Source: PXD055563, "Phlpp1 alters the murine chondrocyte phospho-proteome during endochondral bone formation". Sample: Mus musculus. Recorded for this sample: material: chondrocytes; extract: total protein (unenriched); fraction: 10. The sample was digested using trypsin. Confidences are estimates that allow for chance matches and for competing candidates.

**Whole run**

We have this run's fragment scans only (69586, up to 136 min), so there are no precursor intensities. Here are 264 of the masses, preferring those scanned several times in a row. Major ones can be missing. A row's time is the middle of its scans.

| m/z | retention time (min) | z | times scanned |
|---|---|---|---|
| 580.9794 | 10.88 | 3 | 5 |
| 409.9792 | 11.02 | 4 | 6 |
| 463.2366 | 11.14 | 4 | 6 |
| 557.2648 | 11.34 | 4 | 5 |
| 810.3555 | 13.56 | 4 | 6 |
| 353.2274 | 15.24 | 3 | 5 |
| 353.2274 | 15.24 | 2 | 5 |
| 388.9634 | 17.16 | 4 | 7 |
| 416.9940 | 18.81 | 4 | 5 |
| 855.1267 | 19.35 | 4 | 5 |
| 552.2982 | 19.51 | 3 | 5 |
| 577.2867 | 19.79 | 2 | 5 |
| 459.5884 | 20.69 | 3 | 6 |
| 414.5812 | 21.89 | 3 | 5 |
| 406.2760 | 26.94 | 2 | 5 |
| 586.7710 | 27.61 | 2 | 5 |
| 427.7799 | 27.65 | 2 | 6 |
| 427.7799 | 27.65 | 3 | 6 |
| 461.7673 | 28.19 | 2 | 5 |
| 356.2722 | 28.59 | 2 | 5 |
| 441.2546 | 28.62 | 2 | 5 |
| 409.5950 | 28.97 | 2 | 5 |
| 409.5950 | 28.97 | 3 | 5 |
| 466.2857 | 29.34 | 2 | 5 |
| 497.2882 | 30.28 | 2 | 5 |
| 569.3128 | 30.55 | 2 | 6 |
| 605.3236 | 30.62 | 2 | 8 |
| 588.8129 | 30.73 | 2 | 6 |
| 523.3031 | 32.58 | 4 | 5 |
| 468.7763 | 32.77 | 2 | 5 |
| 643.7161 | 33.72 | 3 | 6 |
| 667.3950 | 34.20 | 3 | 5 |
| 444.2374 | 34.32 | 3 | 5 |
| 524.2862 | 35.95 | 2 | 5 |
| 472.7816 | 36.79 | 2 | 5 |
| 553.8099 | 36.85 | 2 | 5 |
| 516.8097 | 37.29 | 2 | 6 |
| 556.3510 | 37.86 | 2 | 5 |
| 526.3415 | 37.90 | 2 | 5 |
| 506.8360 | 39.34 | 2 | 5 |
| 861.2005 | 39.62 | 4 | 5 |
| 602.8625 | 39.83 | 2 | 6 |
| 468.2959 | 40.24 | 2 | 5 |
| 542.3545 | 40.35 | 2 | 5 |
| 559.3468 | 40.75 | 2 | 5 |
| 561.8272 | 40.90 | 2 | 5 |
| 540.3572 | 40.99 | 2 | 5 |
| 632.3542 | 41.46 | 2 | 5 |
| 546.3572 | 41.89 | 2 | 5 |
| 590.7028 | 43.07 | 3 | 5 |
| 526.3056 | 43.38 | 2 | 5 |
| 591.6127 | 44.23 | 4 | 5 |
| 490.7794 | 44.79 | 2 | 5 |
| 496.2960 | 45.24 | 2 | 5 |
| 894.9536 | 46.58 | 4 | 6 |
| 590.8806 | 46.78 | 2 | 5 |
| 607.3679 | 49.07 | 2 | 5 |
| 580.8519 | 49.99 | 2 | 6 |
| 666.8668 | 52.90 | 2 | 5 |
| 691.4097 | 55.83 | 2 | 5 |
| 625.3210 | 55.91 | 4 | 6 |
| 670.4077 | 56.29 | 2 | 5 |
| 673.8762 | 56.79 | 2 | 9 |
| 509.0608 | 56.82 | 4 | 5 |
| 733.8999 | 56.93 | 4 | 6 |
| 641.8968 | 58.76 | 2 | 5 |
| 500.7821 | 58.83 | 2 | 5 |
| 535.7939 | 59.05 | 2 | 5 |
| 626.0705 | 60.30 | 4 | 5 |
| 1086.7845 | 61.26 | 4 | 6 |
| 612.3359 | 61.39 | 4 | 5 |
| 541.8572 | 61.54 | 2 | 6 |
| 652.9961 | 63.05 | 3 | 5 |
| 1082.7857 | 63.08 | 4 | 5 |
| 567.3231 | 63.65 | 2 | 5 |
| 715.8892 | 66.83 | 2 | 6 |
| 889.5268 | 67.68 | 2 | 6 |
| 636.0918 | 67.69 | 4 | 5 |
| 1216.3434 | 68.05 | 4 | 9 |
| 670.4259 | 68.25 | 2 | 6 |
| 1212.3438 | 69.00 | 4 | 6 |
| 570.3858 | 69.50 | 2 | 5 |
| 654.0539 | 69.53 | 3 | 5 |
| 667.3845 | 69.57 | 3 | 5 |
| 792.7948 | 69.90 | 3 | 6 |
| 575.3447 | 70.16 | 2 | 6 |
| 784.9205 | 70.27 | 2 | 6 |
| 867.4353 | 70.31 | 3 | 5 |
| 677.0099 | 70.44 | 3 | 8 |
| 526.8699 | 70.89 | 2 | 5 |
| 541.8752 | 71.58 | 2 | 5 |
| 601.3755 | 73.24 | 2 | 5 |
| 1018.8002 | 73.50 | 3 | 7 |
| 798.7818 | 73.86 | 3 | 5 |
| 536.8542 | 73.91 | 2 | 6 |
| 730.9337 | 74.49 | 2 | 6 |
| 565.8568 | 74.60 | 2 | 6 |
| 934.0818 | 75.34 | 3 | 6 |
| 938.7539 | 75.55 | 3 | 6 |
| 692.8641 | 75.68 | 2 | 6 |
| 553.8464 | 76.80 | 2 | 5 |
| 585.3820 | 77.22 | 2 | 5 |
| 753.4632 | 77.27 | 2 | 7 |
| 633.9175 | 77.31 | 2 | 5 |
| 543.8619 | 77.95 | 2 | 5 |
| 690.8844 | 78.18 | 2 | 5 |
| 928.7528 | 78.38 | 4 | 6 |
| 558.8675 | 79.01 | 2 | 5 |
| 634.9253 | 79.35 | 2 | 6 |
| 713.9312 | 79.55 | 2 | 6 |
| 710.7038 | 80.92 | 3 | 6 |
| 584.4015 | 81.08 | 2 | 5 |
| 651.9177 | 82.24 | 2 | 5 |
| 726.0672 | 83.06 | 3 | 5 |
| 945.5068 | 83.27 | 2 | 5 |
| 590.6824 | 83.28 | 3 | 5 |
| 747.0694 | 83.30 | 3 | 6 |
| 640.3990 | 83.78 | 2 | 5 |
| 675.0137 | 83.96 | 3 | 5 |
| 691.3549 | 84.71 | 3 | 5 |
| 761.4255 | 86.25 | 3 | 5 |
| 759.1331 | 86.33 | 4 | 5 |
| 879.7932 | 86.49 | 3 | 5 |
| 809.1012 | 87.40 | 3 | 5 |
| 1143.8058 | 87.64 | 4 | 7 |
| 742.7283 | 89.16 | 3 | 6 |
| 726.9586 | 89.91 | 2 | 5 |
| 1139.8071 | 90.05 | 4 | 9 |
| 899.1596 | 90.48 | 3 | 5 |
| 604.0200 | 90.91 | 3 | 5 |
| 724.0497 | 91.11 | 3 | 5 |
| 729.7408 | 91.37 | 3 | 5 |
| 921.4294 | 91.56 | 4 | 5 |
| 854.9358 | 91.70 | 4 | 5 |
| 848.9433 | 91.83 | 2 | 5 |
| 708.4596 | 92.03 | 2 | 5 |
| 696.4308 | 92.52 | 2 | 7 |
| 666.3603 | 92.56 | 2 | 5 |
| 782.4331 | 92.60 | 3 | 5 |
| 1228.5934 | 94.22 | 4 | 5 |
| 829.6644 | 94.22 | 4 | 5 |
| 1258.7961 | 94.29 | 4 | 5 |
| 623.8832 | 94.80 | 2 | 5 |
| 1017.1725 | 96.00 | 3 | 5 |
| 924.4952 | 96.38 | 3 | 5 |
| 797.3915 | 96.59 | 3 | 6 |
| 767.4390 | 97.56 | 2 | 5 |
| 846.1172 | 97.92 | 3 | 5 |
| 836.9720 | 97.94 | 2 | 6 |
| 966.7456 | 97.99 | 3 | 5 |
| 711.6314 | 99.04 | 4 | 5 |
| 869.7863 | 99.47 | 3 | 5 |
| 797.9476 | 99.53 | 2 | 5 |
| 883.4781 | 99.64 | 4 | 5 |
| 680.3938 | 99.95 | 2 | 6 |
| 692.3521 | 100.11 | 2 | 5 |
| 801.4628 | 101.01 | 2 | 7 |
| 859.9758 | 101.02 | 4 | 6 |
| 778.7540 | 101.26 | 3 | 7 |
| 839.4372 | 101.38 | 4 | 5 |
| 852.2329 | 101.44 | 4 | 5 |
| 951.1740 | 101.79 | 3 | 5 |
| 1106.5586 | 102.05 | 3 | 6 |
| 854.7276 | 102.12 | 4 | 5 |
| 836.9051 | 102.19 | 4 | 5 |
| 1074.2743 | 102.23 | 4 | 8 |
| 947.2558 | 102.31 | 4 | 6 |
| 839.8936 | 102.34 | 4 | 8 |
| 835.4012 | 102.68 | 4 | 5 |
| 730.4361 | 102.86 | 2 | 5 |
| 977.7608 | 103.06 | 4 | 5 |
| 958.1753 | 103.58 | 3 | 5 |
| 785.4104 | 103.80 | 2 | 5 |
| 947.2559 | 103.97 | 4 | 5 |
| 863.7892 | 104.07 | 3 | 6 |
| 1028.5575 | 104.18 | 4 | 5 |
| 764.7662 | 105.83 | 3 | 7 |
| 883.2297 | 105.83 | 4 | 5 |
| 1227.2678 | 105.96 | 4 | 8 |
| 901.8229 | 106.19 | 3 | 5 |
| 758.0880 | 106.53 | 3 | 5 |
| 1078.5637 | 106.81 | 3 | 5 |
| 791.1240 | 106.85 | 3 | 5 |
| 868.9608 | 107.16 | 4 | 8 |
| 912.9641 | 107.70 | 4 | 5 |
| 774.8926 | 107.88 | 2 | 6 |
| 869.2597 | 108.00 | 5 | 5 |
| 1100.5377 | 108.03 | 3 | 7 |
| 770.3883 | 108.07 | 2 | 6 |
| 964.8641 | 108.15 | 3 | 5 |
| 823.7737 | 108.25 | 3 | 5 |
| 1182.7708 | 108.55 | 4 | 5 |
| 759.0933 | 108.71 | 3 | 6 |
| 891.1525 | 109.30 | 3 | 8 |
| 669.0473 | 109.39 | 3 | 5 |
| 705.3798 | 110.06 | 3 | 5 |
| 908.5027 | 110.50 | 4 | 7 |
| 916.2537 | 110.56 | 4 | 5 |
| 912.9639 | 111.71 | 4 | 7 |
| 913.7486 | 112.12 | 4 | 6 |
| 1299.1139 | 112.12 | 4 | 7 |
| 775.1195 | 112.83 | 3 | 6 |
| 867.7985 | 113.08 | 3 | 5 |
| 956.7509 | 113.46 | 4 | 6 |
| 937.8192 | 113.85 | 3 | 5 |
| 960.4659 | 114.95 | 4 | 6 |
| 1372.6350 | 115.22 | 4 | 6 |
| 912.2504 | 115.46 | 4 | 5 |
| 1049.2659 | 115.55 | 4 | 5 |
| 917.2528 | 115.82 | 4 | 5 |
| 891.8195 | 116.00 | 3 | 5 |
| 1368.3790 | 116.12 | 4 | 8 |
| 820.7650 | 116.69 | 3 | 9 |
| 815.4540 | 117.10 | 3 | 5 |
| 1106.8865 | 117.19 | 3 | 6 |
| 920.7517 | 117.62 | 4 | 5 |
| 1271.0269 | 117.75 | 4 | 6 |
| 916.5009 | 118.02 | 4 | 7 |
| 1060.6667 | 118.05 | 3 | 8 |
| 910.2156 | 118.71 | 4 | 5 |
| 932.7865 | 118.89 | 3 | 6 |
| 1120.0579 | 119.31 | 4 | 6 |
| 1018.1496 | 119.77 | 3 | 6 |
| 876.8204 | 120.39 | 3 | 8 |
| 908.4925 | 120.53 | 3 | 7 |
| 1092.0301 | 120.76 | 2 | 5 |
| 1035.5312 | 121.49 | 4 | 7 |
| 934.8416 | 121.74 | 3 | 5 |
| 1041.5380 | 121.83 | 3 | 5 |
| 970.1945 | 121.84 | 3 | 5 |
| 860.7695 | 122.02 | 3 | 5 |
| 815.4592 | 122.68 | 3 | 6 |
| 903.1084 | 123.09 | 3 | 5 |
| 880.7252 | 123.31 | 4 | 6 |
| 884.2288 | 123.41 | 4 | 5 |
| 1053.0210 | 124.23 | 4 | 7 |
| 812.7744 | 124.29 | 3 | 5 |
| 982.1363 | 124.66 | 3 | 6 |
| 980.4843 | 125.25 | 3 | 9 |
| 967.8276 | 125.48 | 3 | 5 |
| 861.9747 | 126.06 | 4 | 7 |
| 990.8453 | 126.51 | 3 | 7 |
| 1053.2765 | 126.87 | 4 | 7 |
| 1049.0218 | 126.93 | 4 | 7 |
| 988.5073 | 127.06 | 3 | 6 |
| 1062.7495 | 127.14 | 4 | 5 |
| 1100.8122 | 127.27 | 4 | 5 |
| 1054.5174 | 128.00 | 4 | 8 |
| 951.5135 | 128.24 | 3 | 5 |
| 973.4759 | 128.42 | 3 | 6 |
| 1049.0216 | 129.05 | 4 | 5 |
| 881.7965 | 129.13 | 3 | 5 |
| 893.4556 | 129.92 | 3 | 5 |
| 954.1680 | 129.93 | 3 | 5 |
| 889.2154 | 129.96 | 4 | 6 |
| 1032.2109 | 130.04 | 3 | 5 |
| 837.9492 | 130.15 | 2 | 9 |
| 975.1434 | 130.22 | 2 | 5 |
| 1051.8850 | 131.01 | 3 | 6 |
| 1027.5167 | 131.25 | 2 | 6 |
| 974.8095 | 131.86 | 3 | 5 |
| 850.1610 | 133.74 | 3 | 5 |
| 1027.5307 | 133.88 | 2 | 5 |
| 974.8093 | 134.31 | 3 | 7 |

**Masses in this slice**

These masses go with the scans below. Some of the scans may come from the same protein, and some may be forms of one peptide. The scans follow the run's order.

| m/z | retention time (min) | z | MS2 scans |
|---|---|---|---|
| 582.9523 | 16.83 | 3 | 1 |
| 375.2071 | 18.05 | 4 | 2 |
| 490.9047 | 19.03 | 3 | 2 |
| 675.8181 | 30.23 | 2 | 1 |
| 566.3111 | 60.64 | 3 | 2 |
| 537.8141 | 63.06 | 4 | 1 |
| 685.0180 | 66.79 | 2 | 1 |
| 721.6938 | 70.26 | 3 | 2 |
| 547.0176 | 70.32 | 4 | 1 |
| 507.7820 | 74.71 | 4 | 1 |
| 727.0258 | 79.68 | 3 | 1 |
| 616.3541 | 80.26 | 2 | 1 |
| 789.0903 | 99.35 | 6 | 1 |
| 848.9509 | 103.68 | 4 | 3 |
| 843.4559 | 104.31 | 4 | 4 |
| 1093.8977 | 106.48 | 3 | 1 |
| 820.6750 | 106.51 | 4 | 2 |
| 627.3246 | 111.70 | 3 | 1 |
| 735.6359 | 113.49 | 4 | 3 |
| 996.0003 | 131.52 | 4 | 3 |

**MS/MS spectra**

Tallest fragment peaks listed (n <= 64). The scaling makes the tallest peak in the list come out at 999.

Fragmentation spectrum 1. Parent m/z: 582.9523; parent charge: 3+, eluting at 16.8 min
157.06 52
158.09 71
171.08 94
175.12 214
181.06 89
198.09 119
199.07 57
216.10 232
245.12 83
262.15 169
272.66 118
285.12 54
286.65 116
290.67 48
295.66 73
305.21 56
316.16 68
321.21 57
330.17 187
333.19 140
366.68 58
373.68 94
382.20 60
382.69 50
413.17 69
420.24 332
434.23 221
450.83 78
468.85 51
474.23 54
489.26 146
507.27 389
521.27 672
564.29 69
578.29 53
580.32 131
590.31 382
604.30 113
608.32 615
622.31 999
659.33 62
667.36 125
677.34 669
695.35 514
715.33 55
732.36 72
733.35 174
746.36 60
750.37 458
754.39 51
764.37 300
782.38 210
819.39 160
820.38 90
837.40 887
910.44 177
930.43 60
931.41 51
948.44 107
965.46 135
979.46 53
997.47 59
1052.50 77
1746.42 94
Proposed sequence: (tmtpro)-N(deam)STSSQSQTSTASR
How sure: 0.99
Fragment annotation: {"175.12": "y1", "262.15": "y2", "333.19": "y3", "434.23": "y4", "521.27": "y5", "622.31": "y6", "750.37": "y7", "837.40": "y8", "965.46": "y9", "1052.50": "y10", "420.24": "b1", "507.27": "b2", "608.32": "b3", "695.35": "b4", "782.38": "b5", "910.44": "b6", "997.47": "b7", "158.09": "y1-NH3", "245.12": "y2-NH3", "316.16": "y3-NH3", "604.30": "y6-H2O", "732.36": "y7-H2O", "733.35": "y7-NH3", "366.68": "y7-H2O 2+", "819.39": "y8-H2O", "820.38": "y8-NH3", "948.44": "y9-NH3", "474.23": "y9-H2O 2+", "489.26": "b2-H2O", "590.31": "b3-H2O", "677.34": "b4-H2O", "764.37": "b5-H2O", "979.46": "b7-H2O", "580.32": "a3", "667.36": "a4", "754.39": "a5", "198.09": "internal-SQ-H2O", "216.10": "internal-SQ", "305.21": "whole tag"}

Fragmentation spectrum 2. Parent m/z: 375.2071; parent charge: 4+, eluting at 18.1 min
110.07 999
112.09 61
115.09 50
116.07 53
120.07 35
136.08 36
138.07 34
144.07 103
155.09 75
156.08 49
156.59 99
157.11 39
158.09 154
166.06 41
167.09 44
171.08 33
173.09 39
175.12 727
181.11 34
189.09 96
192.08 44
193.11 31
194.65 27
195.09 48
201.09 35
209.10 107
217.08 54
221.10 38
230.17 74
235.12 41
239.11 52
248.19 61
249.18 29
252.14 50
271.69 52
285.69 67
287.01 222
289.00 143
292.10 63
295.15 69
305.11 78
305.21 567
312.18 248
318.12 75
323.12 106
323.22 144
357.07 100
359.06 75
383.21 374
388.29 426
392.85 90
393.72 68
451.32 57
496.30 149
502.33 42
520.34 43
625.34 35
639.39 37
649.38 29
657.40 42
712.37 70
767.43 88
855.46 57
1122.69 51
Proposed sequence: DTHK(tmtpro)SEIAHR
How sure: 0.99
Fragment annotation: {"175.12": "y1", "312.18": "y2", "156.59": "y2 2+", "383.21": "y3", "496.30": "y4", "625.34": "y5", "712.37": "y6", "217.08": "b2", "393.72": "b4 2+", "157.11": "y1-H2O", "158.09": "y1-NH3", "295.15": "y2-NH3", "855.46": "b5-H2O", "189.09": "a2", "181.11": "internal-AH-CO", "209.10": "internal-AH", "221.10": "internal-TH-H2O", "239.11": "internal-TH", "502.33": "internal-K(tmtpro)S-H2O", "520.34": "internal-K(tmtpro)S", "639.39": "internal-HK(tmtpro)S-H2O", "649.38": "internal-K(tmtpro)SE", "657.40": "internal-HK(tmtpro)S", "110.07": "H immonium", "112.09": "R-NH3 immonium", "305.21": "whole tag"}

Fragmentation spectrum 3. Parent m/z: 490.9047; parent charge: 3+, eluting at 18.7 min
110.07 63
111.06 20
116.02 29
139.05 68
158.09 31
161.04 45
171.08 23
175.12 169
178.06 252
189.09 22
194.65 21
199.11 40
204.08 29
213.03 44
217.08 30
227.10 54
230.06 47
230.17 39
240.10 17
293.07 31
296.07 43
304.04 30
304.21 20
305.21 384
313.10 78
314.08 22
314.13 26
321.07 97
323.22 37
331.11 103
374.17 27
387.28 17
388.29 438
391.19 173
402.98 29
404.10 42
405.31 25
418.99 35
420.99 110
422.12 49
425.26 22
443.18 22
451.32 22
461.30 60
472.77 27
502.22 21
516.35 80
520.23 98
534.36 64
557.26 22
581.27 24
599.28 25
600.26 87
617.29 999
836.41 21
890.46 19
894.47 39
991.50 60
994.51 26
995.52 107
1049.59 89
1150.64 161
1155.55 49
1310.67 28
Proposed sequence: C(cam)C(cam)TK(tmtpro)PESER
How sure: 0.99
Fragment annotation: {"175.12": "y1", "391.19": "y3", "520.23": "y4", "617.29": "y5", "1049.59": "y6", "1150.64": "y7", "1310.67": "y8", "321.07": "b2", "422.12": "b3", "158.09": "y1-NH3", "374.17": "y3-NH3", "502.22": "y4-H2O", "599.28": "y5-H2O", "600.26": "y5-NH3", "404.10": "b3-H2O", "836.41": "b4-H2O", "293.07": "a2", "189.09": "internal-ES-CO", "199.11": "internal-PE-CO", "217.08": "internal-ES", "227.10": "internal-PE", "314.13": "internal-PES", "443.18": "internal-PESE", "516.35": "internal-TK(tmtpro)-H2O", "534.36": "internal-TK(tmtpro)", "305.21": "whole tag"}

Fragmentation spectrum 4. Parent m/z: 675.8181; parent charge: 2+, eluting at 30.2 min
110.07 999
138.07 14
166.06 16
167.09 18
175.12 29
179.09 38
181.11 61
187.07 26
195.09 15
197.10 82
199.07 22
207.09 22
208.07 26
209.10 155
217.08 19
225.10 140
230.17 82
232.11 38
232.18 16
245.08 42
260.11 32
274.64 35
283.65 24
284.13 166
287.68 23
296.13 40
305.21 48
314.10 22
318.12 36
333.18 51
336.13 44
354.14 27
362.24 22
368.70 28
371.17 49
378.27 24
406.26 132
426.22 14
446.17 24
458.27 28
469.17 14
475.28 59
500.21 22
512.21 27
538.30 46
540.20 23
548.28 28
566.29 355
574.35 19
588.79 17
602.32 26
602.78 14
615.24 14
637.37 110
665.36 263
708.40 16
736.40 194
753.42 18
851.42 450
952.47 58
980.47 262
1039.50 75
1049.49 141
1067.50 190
Proposed sequence: (tmtpro)-TC(cam)VADESHAG
How sure: 0.99
Fragment annotation: {"284.13": "y3", "371.17": "y4", "500.21": "y5", "615.24": "y6", "406.26": "b1", "566.29": "b2", "665.36": "b3", "736.40": "b4", "851.42": "b5", "980.47": "b6", "1067.50": "b7", "602.78": "b8 2+", "548.28": "b2-H2O", "1049.49": "b7-H2O", "378.27": "a1", "538.30": "a2", "637.37": "a3", "708.40": "a4", "952.47": "a6", "1039.50": "a7", "181.11": "internal-HA-CO", "187.07": "internal-AD", "197.10": "internal-SH-CO", "199.07": "internal-ES-H2O", "207.09": "internal-SH-H2O", "209.10": "internal-HA", "217.08": "internal-ES", "225.10": "internal-SH", "232.11": "internal-C(cam)V-CO", "245.08": "internal-DE", "260.11": "internal-C(cam)V", "296.13": "internal-SHA", "336.13": "internal-ESH-H2O", "354.14": "internal-ESH", "446.17": "internal-C(cam)VAD", "469.17": "internal-DESH", "110.07": "H immonium", "305.21": "whole tag"}

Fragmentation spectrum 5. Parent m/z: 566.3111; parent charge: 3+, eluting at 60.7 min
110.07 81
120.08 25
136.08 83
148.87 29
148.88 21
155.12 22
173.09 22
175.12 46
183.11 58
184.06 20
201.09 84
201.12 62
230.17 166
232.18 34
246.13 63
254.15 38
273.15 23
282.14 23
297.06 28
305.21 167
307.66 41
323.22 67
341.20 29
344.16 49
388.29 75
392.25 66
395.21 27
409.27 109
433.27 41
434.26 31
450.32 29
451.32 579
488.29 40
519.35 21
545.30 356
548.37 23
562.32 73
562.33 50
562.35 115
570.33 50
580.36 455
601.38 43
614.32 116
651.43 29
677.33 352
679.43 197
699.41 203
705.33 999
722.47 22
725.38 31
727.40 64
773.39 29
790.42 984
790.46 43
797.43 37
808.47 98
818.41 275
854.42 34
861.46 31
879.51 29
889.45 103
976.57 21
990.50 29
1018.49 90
Proposed sequence: (tmtpro)-SH(ox)C(cam)IAEVEK(tmtpro)
How sure: 0.90
Fragment annotation: {"451.32": "y1", "580.36": "y2", "679.43": "y3", "808.47": "y4", "879.51": "y5", "392.25": "b1", "545.30": "b2", "273.15": "b2 2+", "705.33": "b3", "818.41": "b4", "889.45": "b5", "1018.49": "b6", "562.35": "y2-H2O", "790.46": "y4-H2O", "344.16": "b3-H2O 2+", "677.33": "a3", "790.42": "a4", "861.46": "a5", "990.50": "a6", "173.09": "internal-AE-CO", "201.09": "internal-AE", "110.07": "H immonium", "305.21": "whole tag"}

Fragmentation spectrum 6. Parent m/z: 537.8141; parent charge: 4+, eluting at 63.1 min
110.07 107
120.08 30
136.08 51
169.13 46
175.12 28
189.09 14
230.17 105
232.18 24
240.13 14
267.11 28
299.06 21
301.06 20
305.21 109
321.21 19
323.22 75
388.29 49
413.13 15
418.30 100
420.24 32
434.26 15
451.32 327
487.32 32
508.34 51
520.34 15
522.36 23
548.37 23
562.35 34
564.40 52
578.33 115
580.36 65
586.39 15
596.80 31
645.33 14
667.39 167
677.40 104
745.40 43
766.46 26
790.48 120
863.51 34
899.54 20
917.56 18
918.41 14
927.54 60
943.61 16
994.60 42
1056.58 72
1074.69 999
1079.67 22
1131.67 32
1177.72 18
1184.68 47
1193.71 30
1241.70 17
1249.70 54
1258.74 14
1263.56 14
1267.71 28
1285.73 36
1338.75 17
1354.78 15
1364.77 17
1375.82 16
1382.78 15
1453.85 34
Proposed sequence: LC(cam)VLHEK(tmtpro)TPVSEK(tmtpro)
How sure: 0.99
Fragment annotation: {"451.32": "y1", "580.36": "y2", "667.39": "y3", "766.46": "y4", "863.51": "y5", "1184.68": "b7", "1285.73": "b8", "1382.78": "b9", "562.35": "y2-H2O", "1267.71": "b8-H2O", "1364.77": "b9-H2O", "1354.78": "a9", "110.07": "H immonium", "305.21": "whole tag"}

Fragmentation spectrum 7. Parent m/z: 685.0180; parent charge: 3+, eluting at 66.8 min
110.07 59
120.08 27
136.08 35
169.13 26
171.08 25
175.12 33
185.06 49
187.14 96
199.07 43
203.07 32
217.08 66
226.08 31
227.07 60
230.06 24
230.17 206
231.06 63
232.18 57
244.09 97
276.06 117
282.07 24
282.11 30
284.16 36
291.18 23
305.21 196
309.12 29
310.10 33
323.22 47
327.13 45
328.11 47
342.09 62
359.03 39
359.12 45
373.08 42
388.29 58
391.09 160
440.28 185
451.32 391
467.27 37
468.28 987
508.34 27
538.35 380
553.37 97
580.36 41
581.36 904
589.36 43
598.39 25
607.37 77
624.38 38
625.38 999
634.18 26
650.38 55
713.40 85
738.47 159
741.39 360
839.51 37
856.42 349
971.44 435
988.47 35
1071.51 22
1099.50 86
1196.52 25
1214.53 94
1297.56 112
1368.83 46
Proposed sequence: (tmtpro)-YIC(cam)DN(deam)QDTISSK(tmtpro)
How sure: 0.99
Fragment annotation: {"451.32": "y1", "538.35": "y2", "625.38": "y3", "738.47": "y4", "839.51": "y5", "468.28": "b1", "581.36": "b2", "741.39": "b3", "856.42": "b4", "971.44": "b5", "1099.50": "b6", "1214.53": "b7", "607.37": "y3-H2O", "1196.52": "b7-H2O", "1297.56": "b8-H2O", "440.28": "a1", "553.37": "a2", "713.40": "a3", "1071.51": "a6", "199.07": "internal-DT-H2O", "203.07": "internal-DN(deam)-CO", "217.08": "internal-DT", "231.06": "internal-DN(deam)", "244.09": "internal-N(deam)Q", "276.06": "internal-C(cam)D", "359.12": "internal-DN(deam)Q", "391.09": "internal-C(cam)DN(deam)", "136.08": "Y immonium", "305.21": "whole tag"}

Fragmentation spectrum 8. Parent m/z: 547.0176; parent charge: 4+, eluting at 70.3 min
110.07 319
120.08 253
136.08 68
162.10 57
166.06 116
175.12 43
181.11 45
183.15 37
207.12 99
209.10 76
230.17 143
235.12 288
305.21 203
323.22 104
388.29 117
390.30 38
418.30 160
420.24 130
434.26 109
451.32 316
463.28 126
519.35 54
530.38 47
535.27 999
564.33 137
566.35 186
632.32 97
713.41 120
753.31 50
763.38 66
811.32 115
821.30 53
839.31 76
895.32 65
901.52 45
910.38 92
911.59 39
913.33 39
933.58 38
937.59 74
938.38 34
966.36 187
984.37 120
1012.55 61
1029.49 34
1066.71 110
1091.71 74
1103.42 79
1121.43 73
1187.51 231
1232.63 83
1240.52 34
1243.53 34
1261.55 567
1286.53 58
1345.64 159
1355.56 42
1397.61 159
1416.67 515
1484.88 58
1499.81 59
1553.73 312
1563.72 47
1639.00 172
Proposed sequence: not identified

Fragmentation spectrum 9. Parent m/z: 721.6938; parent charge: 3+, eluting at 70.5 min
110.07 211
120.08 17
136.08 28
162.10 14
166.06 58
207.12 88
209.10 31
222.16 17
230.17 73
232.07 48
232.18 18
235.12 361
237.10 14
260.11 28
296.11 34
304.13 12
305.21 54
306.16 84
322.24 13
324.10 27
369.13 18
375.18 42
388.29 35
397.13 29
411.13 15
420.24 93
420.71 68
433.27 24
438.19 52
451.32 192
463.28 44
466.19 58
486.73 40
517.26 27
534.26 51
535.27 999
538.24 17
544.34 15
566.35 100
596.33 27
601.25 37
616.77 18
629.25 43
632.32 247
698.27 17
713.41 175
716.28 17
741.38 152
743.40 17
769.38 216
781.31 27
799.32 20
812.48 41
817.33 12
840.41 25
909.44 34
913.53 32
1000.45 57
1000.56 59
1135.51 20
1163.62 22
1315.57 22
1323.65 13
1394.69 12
Proposed sequence: (tmtpro)-DDPHAC(cam)YSTVFDK(tmtpro)
How sure: 0.99
Fragment annotation: {"451.32": "y1", "566.35": "y2", "713.41": "y3", "812.48": "y4", "913.53": "y5", "1000.56": "y6", "1163.62": "y7", "1323.65": "y8", "1394.69": "y9", "420.24": "b1", "535.27": "b2", "632.32": "b3", "769.38": "b4", "840.41": "b5", "420.71": "b5 2+", "1000.45": "b6", "517.26": "b2-H2O", "616.77": "b8-H2O 2+", "741.38": "a4", "207.12": "internal-PH-CO", "209.10": "internal-HA", "232.07": "internal-AC(cam)", "235.12": "internal-PH", "296.11": "internal-C(cam)Y-CO", "306.16": "internal-PHA", "324.10": "internal-C(cam)Y", "369.13": "internal-HAC(cam)", "411.13": "internal-C(cam)YS", "466.19": "internal-PHAC(cam)", "629.25": "internal-PHAC(cam)Y", "716.28": "internal-PHAC(cam)YS", "110.07": "H immonium", "120.08": "F immonium", "136.08": "Y immonium", "305.21": "whole tag"}

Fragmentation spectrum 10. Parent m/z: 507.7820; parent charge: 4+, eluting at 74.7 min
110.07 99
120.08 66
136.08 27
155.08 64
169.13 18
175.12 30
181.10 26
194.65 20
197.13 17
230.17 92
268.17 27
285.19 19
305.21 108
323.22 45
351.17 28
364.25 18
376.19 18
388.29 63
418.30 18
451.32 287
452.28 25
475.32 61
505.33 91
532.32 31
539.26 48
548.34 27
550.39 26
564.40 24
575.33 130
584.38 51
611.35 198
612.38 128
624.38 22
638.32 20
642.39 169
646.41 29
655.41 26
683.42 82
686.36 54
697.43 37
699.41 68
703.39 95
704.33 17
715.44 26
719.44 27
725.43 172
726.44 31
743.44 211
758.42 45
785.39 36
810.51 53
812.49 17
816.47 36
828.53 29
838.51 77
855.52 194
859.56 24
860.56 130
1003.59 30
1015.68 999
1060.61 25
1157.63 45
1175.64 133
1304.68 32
Proposed sequence: (tmtpro)-SLHTLFGDELC(cam)K(tmtpro)
How sure: 0.99
Fragment annotation: {"451.32": "y1", "611.35": "y2", "505.33": "b2", "642.39": "b3", "743.44": "b4", "1003.59": "b6", "1060.61": "b7", "1175.64": "b8", "1304.68": "b9", "624.38": "b3-H2O", "725.43": "b4-H2O", "838.51": "b5-H2O", "1157.63": "b8-H2O", "364.25": "a1", "715.44": "a4", "110.07": "H immonium", "120.08": "F immonium", "305.21": "whole tag"}

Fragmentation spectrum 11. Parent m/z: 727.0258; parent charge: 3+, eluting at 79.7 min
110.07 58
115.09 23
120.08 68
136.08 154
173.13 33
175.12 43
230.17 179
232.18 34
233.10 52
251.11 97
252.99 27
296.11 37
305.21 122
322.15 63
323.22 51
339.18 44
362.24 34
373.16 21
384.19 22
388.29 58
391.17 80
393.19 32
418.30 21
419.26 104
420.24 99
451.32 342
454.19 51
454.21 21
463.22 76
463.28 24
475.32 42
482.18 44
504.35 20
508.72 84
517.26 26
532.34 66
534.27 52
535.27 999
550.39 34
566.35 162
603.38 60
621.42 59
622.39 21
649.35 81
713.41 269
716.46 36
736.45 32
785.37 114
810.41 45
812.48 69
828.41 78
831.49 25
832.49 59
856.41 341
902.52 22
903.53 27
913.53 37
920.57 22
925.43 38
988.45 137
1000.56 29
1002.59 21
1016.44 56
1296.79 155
Proposed sequence: (tmtpro)-DDP(ox)HAC(cam)YSTVFDK(tmtpro)
How sure: 0.40
Lower-ranked matches: (tmtpro)-DDPH(ox)AC(cam)YSTVFDK(tmtpro) [0.35]; another sequence or form [0.25]
Fragment annotation for the leading candidate: {"451.32": "y1", "566.35": "y2", "713.41": "y3", "812.48": "y4", "913.53": "y5", "1000.56": "y6", "420.24": "b1", "535.27": "b2", "785.37": "b4", "393.19": "b4 2+", "856.41": "b5", "1016.44": "b6", "508.72": "b6 2+", "517.26": "b2-H2O", "384.19": "b4-H2O 2+", "828.41": "a5", "988.45": "a6", "251.11": "internal-P(ox)H", "322.15": "internal-P(ox)HA", "463.22": "internal-TVFD", "482.18": "internal-P(ox)HAC(cam)", "110.07": "H immonium", "120.08": "F immonium", "136.08": "Y immonium", "305.21": "whole tag"}

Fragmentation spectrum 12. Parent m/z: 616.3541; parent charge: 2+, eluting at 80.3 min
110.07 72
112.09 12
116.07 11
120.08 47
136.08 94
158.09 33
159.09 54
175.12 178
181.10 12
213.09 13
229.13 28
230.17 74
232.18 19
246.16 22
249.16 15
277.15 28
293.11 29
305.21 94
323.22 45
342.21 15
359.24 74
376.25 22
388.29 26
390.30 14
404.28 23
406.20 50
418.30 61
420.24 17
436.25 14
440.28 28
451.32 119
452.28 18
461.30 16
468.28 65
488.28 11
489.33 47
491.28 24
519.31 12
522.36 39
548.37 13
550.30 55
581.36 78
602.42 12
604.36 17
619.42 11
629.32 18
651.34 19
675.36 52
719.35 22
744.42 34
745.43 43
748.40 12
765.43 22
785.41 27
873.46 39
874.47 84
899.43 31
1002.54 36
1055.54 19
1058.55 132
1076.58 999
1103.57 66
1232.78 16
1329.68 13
Proposed sequence: (tmtpro)-YLYEIAR
How sure: 0.99
Fragment annotation: {"175.12": "y1", "246.16": "y2", "359.24": "y3", "488.28": "y4", "651.34": "y5", "468.28": "b1", "581.36": "b2", "744.42": "b3", "873.46": "b4", "158.09": "y1-NH3", "229.13": "y2-NH3", "342.21": "y3-NH3", "440.28": "a1", "406.20": "internal-LYE", "112.09": "R-NH3 immonium", "136.08": "Y immonium", "305.21": "whole tag"}

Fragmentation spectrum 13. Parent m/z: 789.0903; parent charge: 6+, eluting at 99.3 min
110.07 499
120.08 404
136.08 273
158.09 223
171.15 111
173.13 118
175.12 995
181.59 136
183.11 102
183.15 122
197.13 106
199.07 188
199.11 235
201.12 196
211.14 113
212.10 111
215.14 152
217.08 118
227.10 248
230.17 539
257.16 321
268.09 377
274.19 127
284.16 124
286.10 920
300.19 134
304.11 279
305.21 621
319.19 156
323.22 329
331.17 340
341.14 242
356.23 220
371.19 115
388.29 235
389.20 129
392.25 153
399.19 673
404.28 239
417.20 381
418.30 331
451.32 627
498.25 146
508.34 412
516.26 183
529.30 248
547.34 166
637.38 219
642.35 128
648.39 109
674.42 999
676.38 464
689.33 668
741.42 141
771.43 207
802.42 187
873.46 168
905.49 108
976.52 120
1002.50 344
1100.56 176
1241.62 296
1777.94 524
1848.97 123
Proposed sequence: (tmtpro)-SHC(cam)IAEVEK(tmtpro)DAIPENLPPLTADFAEDK(tmtpro)DVC(cam)K(tmtpro) picked at isotope +1
How sure: 0.90
Fragment annotation: {"451.32": "y1", "392.25": "b1", "529.30": "b2", "689.33": "b3", "802.42": "b4", "873.46": "b5", "1002.50": "b6", "1777.94": "b10", "1848.97": "b11", "341.14": "internal-PEN", "498.25": "internal-PLTAD", "110.07": "H immonium", "120.08": "F immonium", "305.21": "whole tag"}

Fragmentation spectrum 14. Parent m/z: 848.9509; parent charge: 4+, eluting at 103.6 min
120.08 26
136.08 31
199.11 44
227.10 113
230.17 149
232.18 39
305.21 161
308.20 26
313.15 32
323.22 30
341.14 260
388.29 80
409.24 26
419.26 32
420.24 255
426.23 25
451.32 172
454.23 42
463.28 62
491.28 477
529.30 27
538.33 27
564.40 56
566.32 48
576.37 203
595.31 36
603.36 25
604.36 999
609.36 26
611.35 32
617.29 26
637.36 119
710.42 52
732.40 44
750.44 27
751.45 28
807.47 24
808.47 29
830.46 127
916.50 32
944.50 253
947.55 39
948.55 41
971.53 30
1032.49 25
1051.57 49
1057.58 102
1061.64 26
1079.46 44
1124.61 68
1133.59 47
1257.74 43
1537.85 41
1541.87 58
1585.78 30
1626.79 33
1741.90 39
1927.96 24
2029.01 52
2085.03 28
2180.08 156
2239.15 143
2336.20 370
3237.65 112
Proposed sequence: (tmtpro)-DAIPENLPPLTADFAEDK(tmtpro)DVC(cam)K(tmtpro) with a sodium ion in place of a proton (+21.982 Da); the site is not settled
How sure: 0.90
Fragment annotation: {"451.32": "y1", "611.35": "y2", "710.42": "y3", "1257.74": "y5", "1741.90": "y9", "1927.96": "y11", "2029.01": "y12", "2239.15": "y14", "2336.20": "y15", "420.24": "b1", "491.28": "b2", "604.36": "b3", "830.46": "b5", "944.50": "b6", "1057.58": "b7", "463.28": "a2", "576.37": "a3", "916.50": "a6", "199.11": "internal-PE-CO", "227.10": "internal-PE", "308.20": "internal-LPP", "341.14": "internal-PEN", "409.24": "internal-PPLT", "454.23": "internal-IPEN", "595.31": "internal-PPLTAD", "120.08": "F immonium", "305.21": "whole tag"}

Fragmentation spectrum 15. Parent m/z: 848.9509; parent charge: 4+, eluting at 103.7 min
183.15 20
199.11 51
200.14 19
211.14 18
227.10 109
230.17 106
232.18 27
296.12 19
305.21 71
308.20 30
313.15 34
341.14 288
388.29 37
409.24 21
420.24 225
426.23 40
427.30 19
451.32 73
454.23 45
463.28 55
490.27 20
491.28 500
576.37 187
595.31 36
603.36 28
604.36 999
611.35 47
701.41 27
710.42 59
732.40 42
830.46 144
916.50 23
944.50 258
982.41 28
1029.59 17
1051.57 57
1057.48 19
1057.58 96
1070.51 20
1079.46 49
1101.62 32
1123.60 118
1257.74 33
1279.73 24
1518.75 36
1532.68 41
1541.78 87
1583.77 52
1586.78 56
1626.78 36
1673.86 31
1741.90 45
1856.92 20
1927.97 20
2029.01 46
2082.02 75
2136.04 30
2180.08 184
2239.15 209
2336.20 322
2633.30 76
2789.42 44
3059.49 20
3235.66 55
The same precursor as scan 14 and at about the same time. A modification may sit on another residue here, which would move the fragments between the two sites. The peaks in common include that scan's y1, y2, y3, y5, y11, y12, y14 and y15.
Proposed sequence: (tmtpro)-DAIPENLPPLTADFAEDK(tmtpro)DVC(cam)K(tmtpro) plus a sodium ion in place of a proton (+21.982 Da), site not determined
How sure: 0.90
Fragment annotation: {"451.32": "y1", "611.35": "y2", "710.42": "y3", "1257.74": "y5", "1856.92": "y10", "1927.97": "y11", "2029.01": "y12", "2239.15": "y14", "2336.20": "y15", "2789.42": "y19", "420.24": "b1", "491.28": "b2", "604.36": "b3", "701.41": "b4", "830.46": "b5", "944.50": "b6", "1057.58": "b7", "1673.86": "b13", "2136.04": "b17", "463.28": "a2", "576.37": "a3", "916.50": "a6", "1029.59": "a7", "183.15": "internal-IP-CO", "199.11": "internal-PE-CO", "211.14": "internal-IP", "227.10": "internal-PE", "308.20": "internal-LPP", "341.14": "internal-PEN", "409.24": "internal-PPLT", "454.23": "internal-IPEN", "305.21": "whole tag"}

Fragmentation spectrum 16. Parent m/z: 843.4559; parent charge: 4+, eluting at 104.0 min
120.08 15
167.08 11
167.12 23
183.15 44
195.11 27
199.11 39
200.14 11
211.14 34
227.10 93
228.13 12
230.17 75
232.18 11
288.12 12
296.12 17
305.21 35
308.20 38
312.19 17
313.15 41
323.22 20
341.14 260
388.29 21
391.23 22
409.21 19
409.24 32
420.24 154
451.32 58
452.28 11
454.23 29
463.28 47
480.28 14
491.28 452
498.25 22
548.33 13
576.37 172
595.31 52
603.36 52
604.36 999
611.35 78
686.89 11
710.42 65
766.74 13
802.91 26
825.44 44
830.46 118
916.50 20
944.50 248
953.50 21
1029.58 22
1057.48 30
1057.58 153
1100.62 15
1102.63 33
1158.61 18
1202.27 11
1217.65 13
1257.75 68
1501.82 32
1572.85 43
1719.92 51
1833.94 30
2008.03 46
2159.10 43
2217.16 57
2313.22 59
Against scan 14, this peptide measures about 21.98 Da lighter. Shared peaks include scan 14's b3, b5, b6, b7, y1, y2, y3 and y5. Shifted by that mass: scan 14's y9 to 1719.92, y14 to 2217.16.
Proposed sequence: (tmtpro)-DAIPENLPPLTADFAEDK(tmtpro)DVC(cam)K(tmtpro)
How sure: 0.99
Fragment annotation: {"451.32": "y1", "611.35": "y2", "710.42": "y3", "825.44": "y4", "1257.75": "y5", "686.89": "y6 2+", "1501.82": "y7", "1572.85": "y8", "1719.92": "y9", "953.50": "y11 2+", "2217.16": "y14", "420.24": "b1", "491.28": "b2", "604.36": "b3", "830.46": "b5", "944.50": "b6", "1057.58": "b7", "463.28": "a2", "576.37": "a3", "916.50": "a6", "1029.58": "a7", "167.12": "internal-PP-CO", "183.15": "internal-IP-CO", "195.11": "internal-PP", "199.11": "internal-PE-CO", "200.14": "internal-NL-CO", "211.14": "internal-IP", "227.10": "internal-PE", "228.13": "internal-NL", "288.12": "internal-TAD", "308.20": "internal-LPP", "312.19": "internal-PLT", "341.14": "internal-PEN", "409.24": "internal-PPLT", "454.23": "internal-IPEN", "480.28": "internal-PPLTA", "498.25": "internal-PLTAD", "548.33": "internal-DK(tmtpro)", "595.31": "internal-PPLTAD", "120.08": "F immonium", "305.21": "whole tag"}

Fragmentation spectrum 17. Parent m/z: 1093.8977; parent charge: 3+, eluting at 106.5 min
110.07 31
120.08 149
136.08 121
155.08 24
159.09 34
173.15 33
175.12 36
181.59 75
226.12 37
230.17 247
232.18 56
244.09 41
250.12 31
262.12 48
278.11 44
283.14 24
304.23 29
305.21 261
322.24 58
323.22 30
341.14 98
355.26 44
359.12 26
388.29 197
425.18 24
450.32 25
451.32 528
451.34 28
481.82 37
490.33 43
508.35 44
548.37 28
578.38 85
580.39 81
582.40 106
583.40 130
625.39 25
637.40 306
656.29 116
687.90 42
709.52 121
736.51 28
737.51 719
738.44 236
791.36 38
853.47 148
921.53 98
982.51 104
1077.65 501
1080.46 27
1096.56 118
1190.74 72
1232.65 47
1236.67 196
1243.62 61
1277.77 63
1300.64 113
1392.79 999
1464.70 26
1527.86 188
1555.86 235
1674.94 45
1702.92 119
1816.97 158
Proposed sequence: (tmtpro)-K(tmtpro)PGADLSDYFNYGFNEDTWK(tmtpro)
How sure: 0.99
Fragment annotation: {"451.32": "y1", "637.40": "y2", "738.44": "y3", "853.47": "y4", "982.51": "y5", "1096.56": "y6", "1243.62": "y7", "1300.64": "y8", "737.51": "b1", "481.82": "b4 2+", "1077.65": "b5", "1190.74": "b6", "1277.77": "b7", "1392.79": "b8", "1555.86": "b9", "1702.92": "b10", "1816.97": "b11", "687.90": "b8-H2O 2+", "709.52": "a1", "1527.86": "a9", "1674.94": "a10", "155.08": "internal-PG", "226.12": "internal-PGA", "244.09": "internal-NE", "250.12": "internal-NY-CO", "262.12": "internal-FN", "278.11": "internal-NY", "341.14": "internal-PGAD", "359.12": "internal-NED", "425.18": "internal-YFN", "120.08": "F immonium", "136.08": "Y immonium", "159.09": "W immonium", "305.21": "whole tag"}

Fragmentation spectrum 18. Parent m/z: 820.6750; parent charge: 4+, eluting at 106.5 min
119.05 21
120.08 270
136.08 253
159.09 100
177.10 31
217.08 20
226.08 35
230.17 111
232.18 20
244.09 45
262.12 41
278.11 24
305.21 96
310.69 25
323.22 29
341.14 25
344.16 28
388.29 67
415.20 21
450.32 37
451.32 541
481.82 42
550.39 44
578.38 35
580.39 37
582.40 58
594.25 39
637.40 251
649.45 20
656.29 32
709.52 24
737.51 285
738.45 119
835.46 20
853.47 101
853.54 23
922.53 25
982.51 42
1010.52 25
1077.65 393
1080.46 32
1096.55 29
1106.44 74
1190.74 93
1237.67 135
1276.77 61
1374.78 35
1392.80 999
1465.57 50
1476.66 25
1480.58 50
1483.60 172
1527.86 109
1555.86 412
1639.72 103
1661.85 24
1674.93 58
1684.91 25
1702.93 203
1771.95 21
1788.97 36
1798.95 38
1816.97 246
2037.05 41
Same neutral mass as scan 17, in a different charge state and at about the same time. Recurring here: scan 17's b10, b11, y1, y2, y3, y4, y5 and y6.
Proposed sequence: (tmtpro)-K(tmtpro)PGADLSDYFNYGFNEDTWK(tmtpro)
How sure: 0.99
Fragment annotation: {"451.32": "y1", "637.40": "y2", "738.45": "y3", "853.47": "y4", "982.51": "y5", "1096.55": "y6", "737.51": "b1", "481.82": "b4 2+", "1077.65": "b5", "1190.74": "b6", "1392.80": "b8", "1555.86": "b9", "1702.93": "b10", "1816.97": "b11", "2037.05": "b13", "310.69": "y2-NH3 2+", "835.46": "y4-H2O", "1374.78": "b8-H2O", "1684.91": "b10-H2O", "1798.95": "b11-H2O", "1010.52": "b13-NH3 2+", "709.52": "a1", "1527.86": "a9", "1674.93": "a10", "1788.97": "a11", "217.08": "internal-DT", "226.08": "internal-NE-H2O", "244.09": "internal-NE", "262.12": "internal-FN", "278.11": "internal-NY", "341.14": "internal-PGAD", "120.08": "F immonium", "136.08": "Y immonium", "159.09": "W immonium", "305.21": "whole tag"}

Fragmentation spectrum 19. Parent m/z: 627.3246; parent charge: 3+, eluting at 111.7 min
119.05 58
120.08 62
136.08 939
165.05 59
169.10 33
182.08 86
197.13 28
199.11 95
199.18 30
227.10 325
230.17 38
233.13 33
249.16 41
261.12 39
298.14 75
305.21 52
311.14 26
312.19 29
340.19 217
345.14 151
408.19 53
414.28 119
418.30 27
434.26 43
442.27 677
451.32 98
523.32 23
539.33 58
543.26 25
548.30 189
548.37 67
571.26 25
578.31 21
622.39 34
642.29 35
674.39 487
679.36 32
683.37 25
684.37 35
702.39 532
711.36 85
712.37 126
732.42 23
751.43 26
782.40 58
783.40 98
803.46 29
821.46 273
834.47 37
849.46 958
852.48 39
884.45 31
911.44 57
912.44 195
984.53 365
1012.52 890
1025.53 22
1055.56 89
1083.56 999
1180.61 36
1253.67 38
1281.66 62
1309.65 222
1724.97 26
Proposed sequence: (tmtpro)-HPYFYAPELLYY
How sure: 0.99
Fragment annotation: {"182.08": "y1", "345.14": "y2", "442.27": "b1", "539.33": "b2", "702.39": "b3", "849.46": "b4", "1012.52": "b5", "1083.56": "b6", "1180.61": "b7", "1309.65": "b8", "414.28": "a1", "674.39": "a3", "821.46": "a4", "984.53": "a5", "1055.56": "a6", "1281.66": "a8", "169.10": "internal-AP", "199.11": "internal-PE-CO", "227.10": "internal-PE", "233.13": "internal-PY-CO", "261.12": "internal-PY", "298.14": "internal-APE", "311.14": "internal-YF", "340.19": "internal-PEL", "408.19": "internal-PYF", "571.26": "internal-PYFY", "642.29": "internal-PYFYA", "120.08": "F immonium", "136.08": "Y immonium", "305.21": "whole tag"}

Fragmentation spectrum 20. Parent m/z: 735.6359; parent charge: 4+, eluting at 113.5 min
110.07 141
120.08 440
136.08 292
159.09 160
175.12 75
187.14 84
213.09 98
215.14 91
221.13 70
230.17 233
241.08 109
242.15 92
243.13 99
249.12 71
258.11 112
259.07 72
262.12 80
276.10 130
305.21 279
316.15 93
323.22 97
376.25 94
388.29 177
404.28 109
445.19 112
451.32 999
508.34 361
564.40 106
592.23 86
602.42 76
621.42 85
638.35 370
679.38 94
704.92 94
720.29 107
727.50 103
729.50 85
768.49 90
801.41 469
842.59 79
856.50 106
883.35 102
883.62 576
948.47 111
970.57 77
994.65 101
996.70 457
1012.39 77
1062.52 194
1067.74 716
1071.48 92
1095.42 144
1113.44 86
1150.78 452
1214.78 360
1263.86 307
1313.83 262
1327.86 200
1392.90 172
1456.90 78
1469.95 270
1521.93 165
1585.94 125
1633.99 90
Proposed sequence: (tmtpro)-AFDYFNLAANAGNSHAMAFLGK(tmtpro) picked at isotope +1
How sure: 0.90
Fragment annotation: {"451.32": "y1", "508.34": "y2", "621.42": "y3", "768.49": "y4", "970.57": "y6", "376.25": "b1", "638.35": "b3", "801.41": "b4", "948.47": "b5", "1062.52": "b6", "110.07": "H immonium", "120.08": "F immonium", "136.08": "Y immonium", "305.21": "whole tag"}

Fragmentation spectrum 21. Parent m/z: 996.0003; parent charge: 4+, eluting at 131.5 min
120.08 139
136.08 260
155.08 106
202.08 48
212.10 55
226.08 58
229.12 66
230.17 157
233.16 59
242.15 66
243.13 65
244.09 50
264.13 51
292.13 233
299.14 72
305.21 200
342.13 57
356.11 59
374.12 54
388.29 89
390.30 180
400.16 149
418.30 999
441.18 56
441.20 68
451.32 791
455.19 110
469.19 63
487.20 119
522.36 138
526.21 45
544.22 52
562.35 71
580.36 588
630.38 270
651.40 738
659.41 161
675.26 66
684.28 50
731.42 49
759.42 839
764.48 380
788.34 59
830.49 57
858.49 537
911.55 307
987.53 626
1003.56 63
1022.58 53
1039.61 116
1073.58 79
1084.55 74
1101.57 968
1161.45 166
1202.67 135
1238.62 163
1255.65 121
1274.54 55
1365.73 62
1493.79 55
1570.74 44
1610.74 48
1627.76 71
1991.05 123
Proposed sequence: (tmtpro)-LPDEVENPGMNSGMLEEDLIQYYQFLAEK(tmtpro)
How sure: 0.99
Fragment annotation: {"451.32": "y1", "580.36": "y2", "651.40": "y3", "764.48": "y4", "911.55": "y5", "1039.61": "y6", "1202.67": "y7", "1365.73": "y8", "1493.79": "y9", "418.30": "b1", "630.38": "b3", "759.42": "b4", "858.49": "b5", "987.53": "b6", "1101.57": "b7", "1255.65": "b9", "562.35": "y2-H2O", "1022.58": "y6-NH3", "1084.55": "b7-NH3", "1238.62": "b9-NH3", "1570.74": "b12-NH3", "1627.76": "b13-NH3", "390.30": "a1", "731.42": "a4", "830.49": "a5", "1073.58": "a7", "155.08": "internal-PG", "202.08": "internal-NS", "212.10": "internal-NP", "226.08": "internal-EN-H2O", "229.12": "internal-EV", "242.15": "internal-IQ", "243.13": "internal-LE", "244.09": "internal-EN", "264.13": "internal-QY-CO", "292.13": "internal-QY", "342.13": "internal-PDE", "356.11": "internal-EED-H2O", "374.12": "internal-EED", "400.16": "internal-NPGM", "441.20": "internal-PDEV", "455.19": "internal-QYY", "487.20": "internal-LEED", "544.22": "internal-PGMNSG", "684.28": "internal-PDEVEN", "120.08": "F immonium", "136.08": "Y immonium", "305.21": "whole tag"}

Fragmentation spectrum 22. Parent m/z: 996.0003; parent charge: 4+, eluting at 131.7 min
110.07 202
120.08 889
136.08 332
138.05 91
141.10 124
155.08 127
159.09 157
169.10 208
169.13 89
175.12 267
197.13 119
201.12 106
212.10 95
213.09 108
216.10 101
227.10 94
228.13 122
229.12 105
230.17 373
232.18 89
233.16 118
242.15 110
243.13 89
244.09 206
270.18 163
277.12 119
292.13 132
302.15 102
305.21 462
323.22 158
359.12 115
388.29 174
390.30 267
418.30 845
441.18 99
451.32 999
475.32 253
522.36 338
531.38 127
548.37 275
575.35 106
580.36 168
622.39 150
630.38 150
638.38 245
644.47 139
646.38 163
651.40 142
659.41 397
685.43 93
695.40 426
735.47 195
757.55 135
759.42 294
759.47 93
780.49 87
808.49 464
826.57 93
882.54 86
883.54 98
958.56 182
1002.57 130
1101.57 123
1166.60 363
Same precursor as scan 21 and at about the same time. Shared peaks include that scan's b1, b3, b4, b7, y1, y2 and y3.
Proposed sequence: (tmtpro)-LPDEVENPGMNSGMLEEDLIQYYQFLAEK(tmtpro)
How sure: 0.90
Fragment annotation: {"451.32": "y1", "580.36": "y2", "651.40": "y3", "418.30": "b1", "630.38": "b3", "759.42": "b4", "1101.57": "b7", "390.30": "a1", "120.08": "F immonium", "136.08": "Y immonium", "305.21": "whole tag"}

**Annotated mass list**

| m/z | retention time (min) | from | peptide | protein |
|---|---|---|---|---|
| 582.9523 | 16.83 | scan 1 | (tmtpro)-N(deam)STSSQSQTSTASR | Fip1l1 |
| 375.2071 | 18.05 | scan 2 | DTHK(tmtpro)SEIAHR | ALB of Bos taurus, a contaminant |
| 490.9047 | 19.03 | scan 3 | C(cam)C(cam)TK(tmtpro)PESER | ALB of Bos taurus, a contaminant |
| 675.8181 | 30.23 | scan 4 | (tmtpro)-TC(cam)VADESHAG | ALB of Bos taurus, a contaminant |
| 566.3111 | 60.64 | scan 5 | (tmtpro)-SH(ox)C(cam)IAEVEK(tmtpro) | ALB of Bos taurus, a contaminant |
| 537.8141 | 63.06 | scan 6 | LC(cam)VLHEK(tmtpro)TPVSEK(tmtpro) | ALB of Bos taurus, a contaminant |
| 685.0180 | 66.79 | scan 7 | (tmtpro)-YIC(cam)DN(deam)QDTISSK(tmtpro) | ALB of Bos taurus, a contaminant |
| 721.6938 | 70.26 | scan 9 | (tmtpro)-DDPHAC(cam)YSTVFDK(tmtpro) | ALB of Bos taurus, a contaminant |
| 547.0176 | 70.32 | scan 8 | unknown | - |
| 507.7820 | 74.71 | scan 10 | (tmtpro)-SLHTLFGDELC(cam)K(tmtpro) | ALB of Bos taurus, a contaminant |
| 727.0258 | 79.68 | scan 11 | (tmtpro)-DDP(ox)HAC(cam)YSTVFDK(tmtpro) (only a guess) | ALB of Bos taurus, a contaminant, if the peptide is right |
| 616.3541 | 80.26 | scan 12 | (tmtpro)-YLYEIAR | ALB of Bos taurus, a contaminant |
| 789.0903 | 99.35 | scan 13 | (tmtpro)-SHC(cam)IAEVEK(tmtpro)DAIPENLPPLTADFAEDK(tmtpro)DVC(cam)K(tmtpro) picked at isotope +1 | ALB of Bos taurus, a contaminant |
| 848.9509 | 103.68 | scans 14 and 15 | (tmtpro)-DAIPENLPPLTADFAEDK(tmtpro)DVC(cam)K(tmtpro) with a sodium ion in place of a proton (+21.982 Da) (unlocalised) | ALB of Bos taurus, a contaminant |
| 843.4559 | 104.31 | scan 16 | (tmtpro)-DAIPENLPPLTADFAEDK(tmtpro)DVC(cam)K(tmtpro) | ALB of Bos taurus, a contaminant |
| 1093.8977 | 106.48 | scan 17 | (tmtpro)-K(tmtpro)PGADLSDYFNYGFNEDTWK(tmtpro) | Fip1l1 |
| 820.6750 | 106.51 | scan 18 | (tmtpro)-K(tmtpro)PGADLSDYFNYGFNEDTWK(tmtpro) | Fip1l1 |
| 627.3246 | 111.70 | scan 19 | (tmtpro)-HPYFYAPELLYY | ALB of Bos taurus, a contaminant |
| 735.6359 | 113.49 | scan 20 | (tmtpro)-AFDYFNLAANAGNSHAMAFLGK(tmtpro) picked at isotope +1 | Sel1l |
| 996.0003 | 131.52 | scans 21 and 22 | (tmtpro)-LPDEVENPGMNSGMLEEDLIQYYQFLAEK(tmtpro) | Sel1l |

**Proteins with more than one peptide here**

- Scans 1, 17 and 18: 2 peptides of Pre-mRNA 3'-end-processing factor FIP1 (Fip1l1, Q9D824). These scans cover residues 166-185 and 249-262 of its 581 residues.
- Scans 2, 3, 4, 5, 6, 7, 9, 10, 12, 13, 14, 15, 16 and 19: 12 peptides of Albumin (ALB, P02769, Bos taurus), a common contaminant. These scans cover residues 25-34, 76-85, 89-100, 161-167, 169-180, 286-297, 310-340, 387-399, 460-468 and 483-495 of its 607 residues. Scan 11 may belong here too.
- Scans 20, 21 and 22: 2 peptides of Protein sel-1 homolog 1 (Sel1l, Q9Z2G6). These scans cover residues 338-366 and 393-414 of its 790 residues.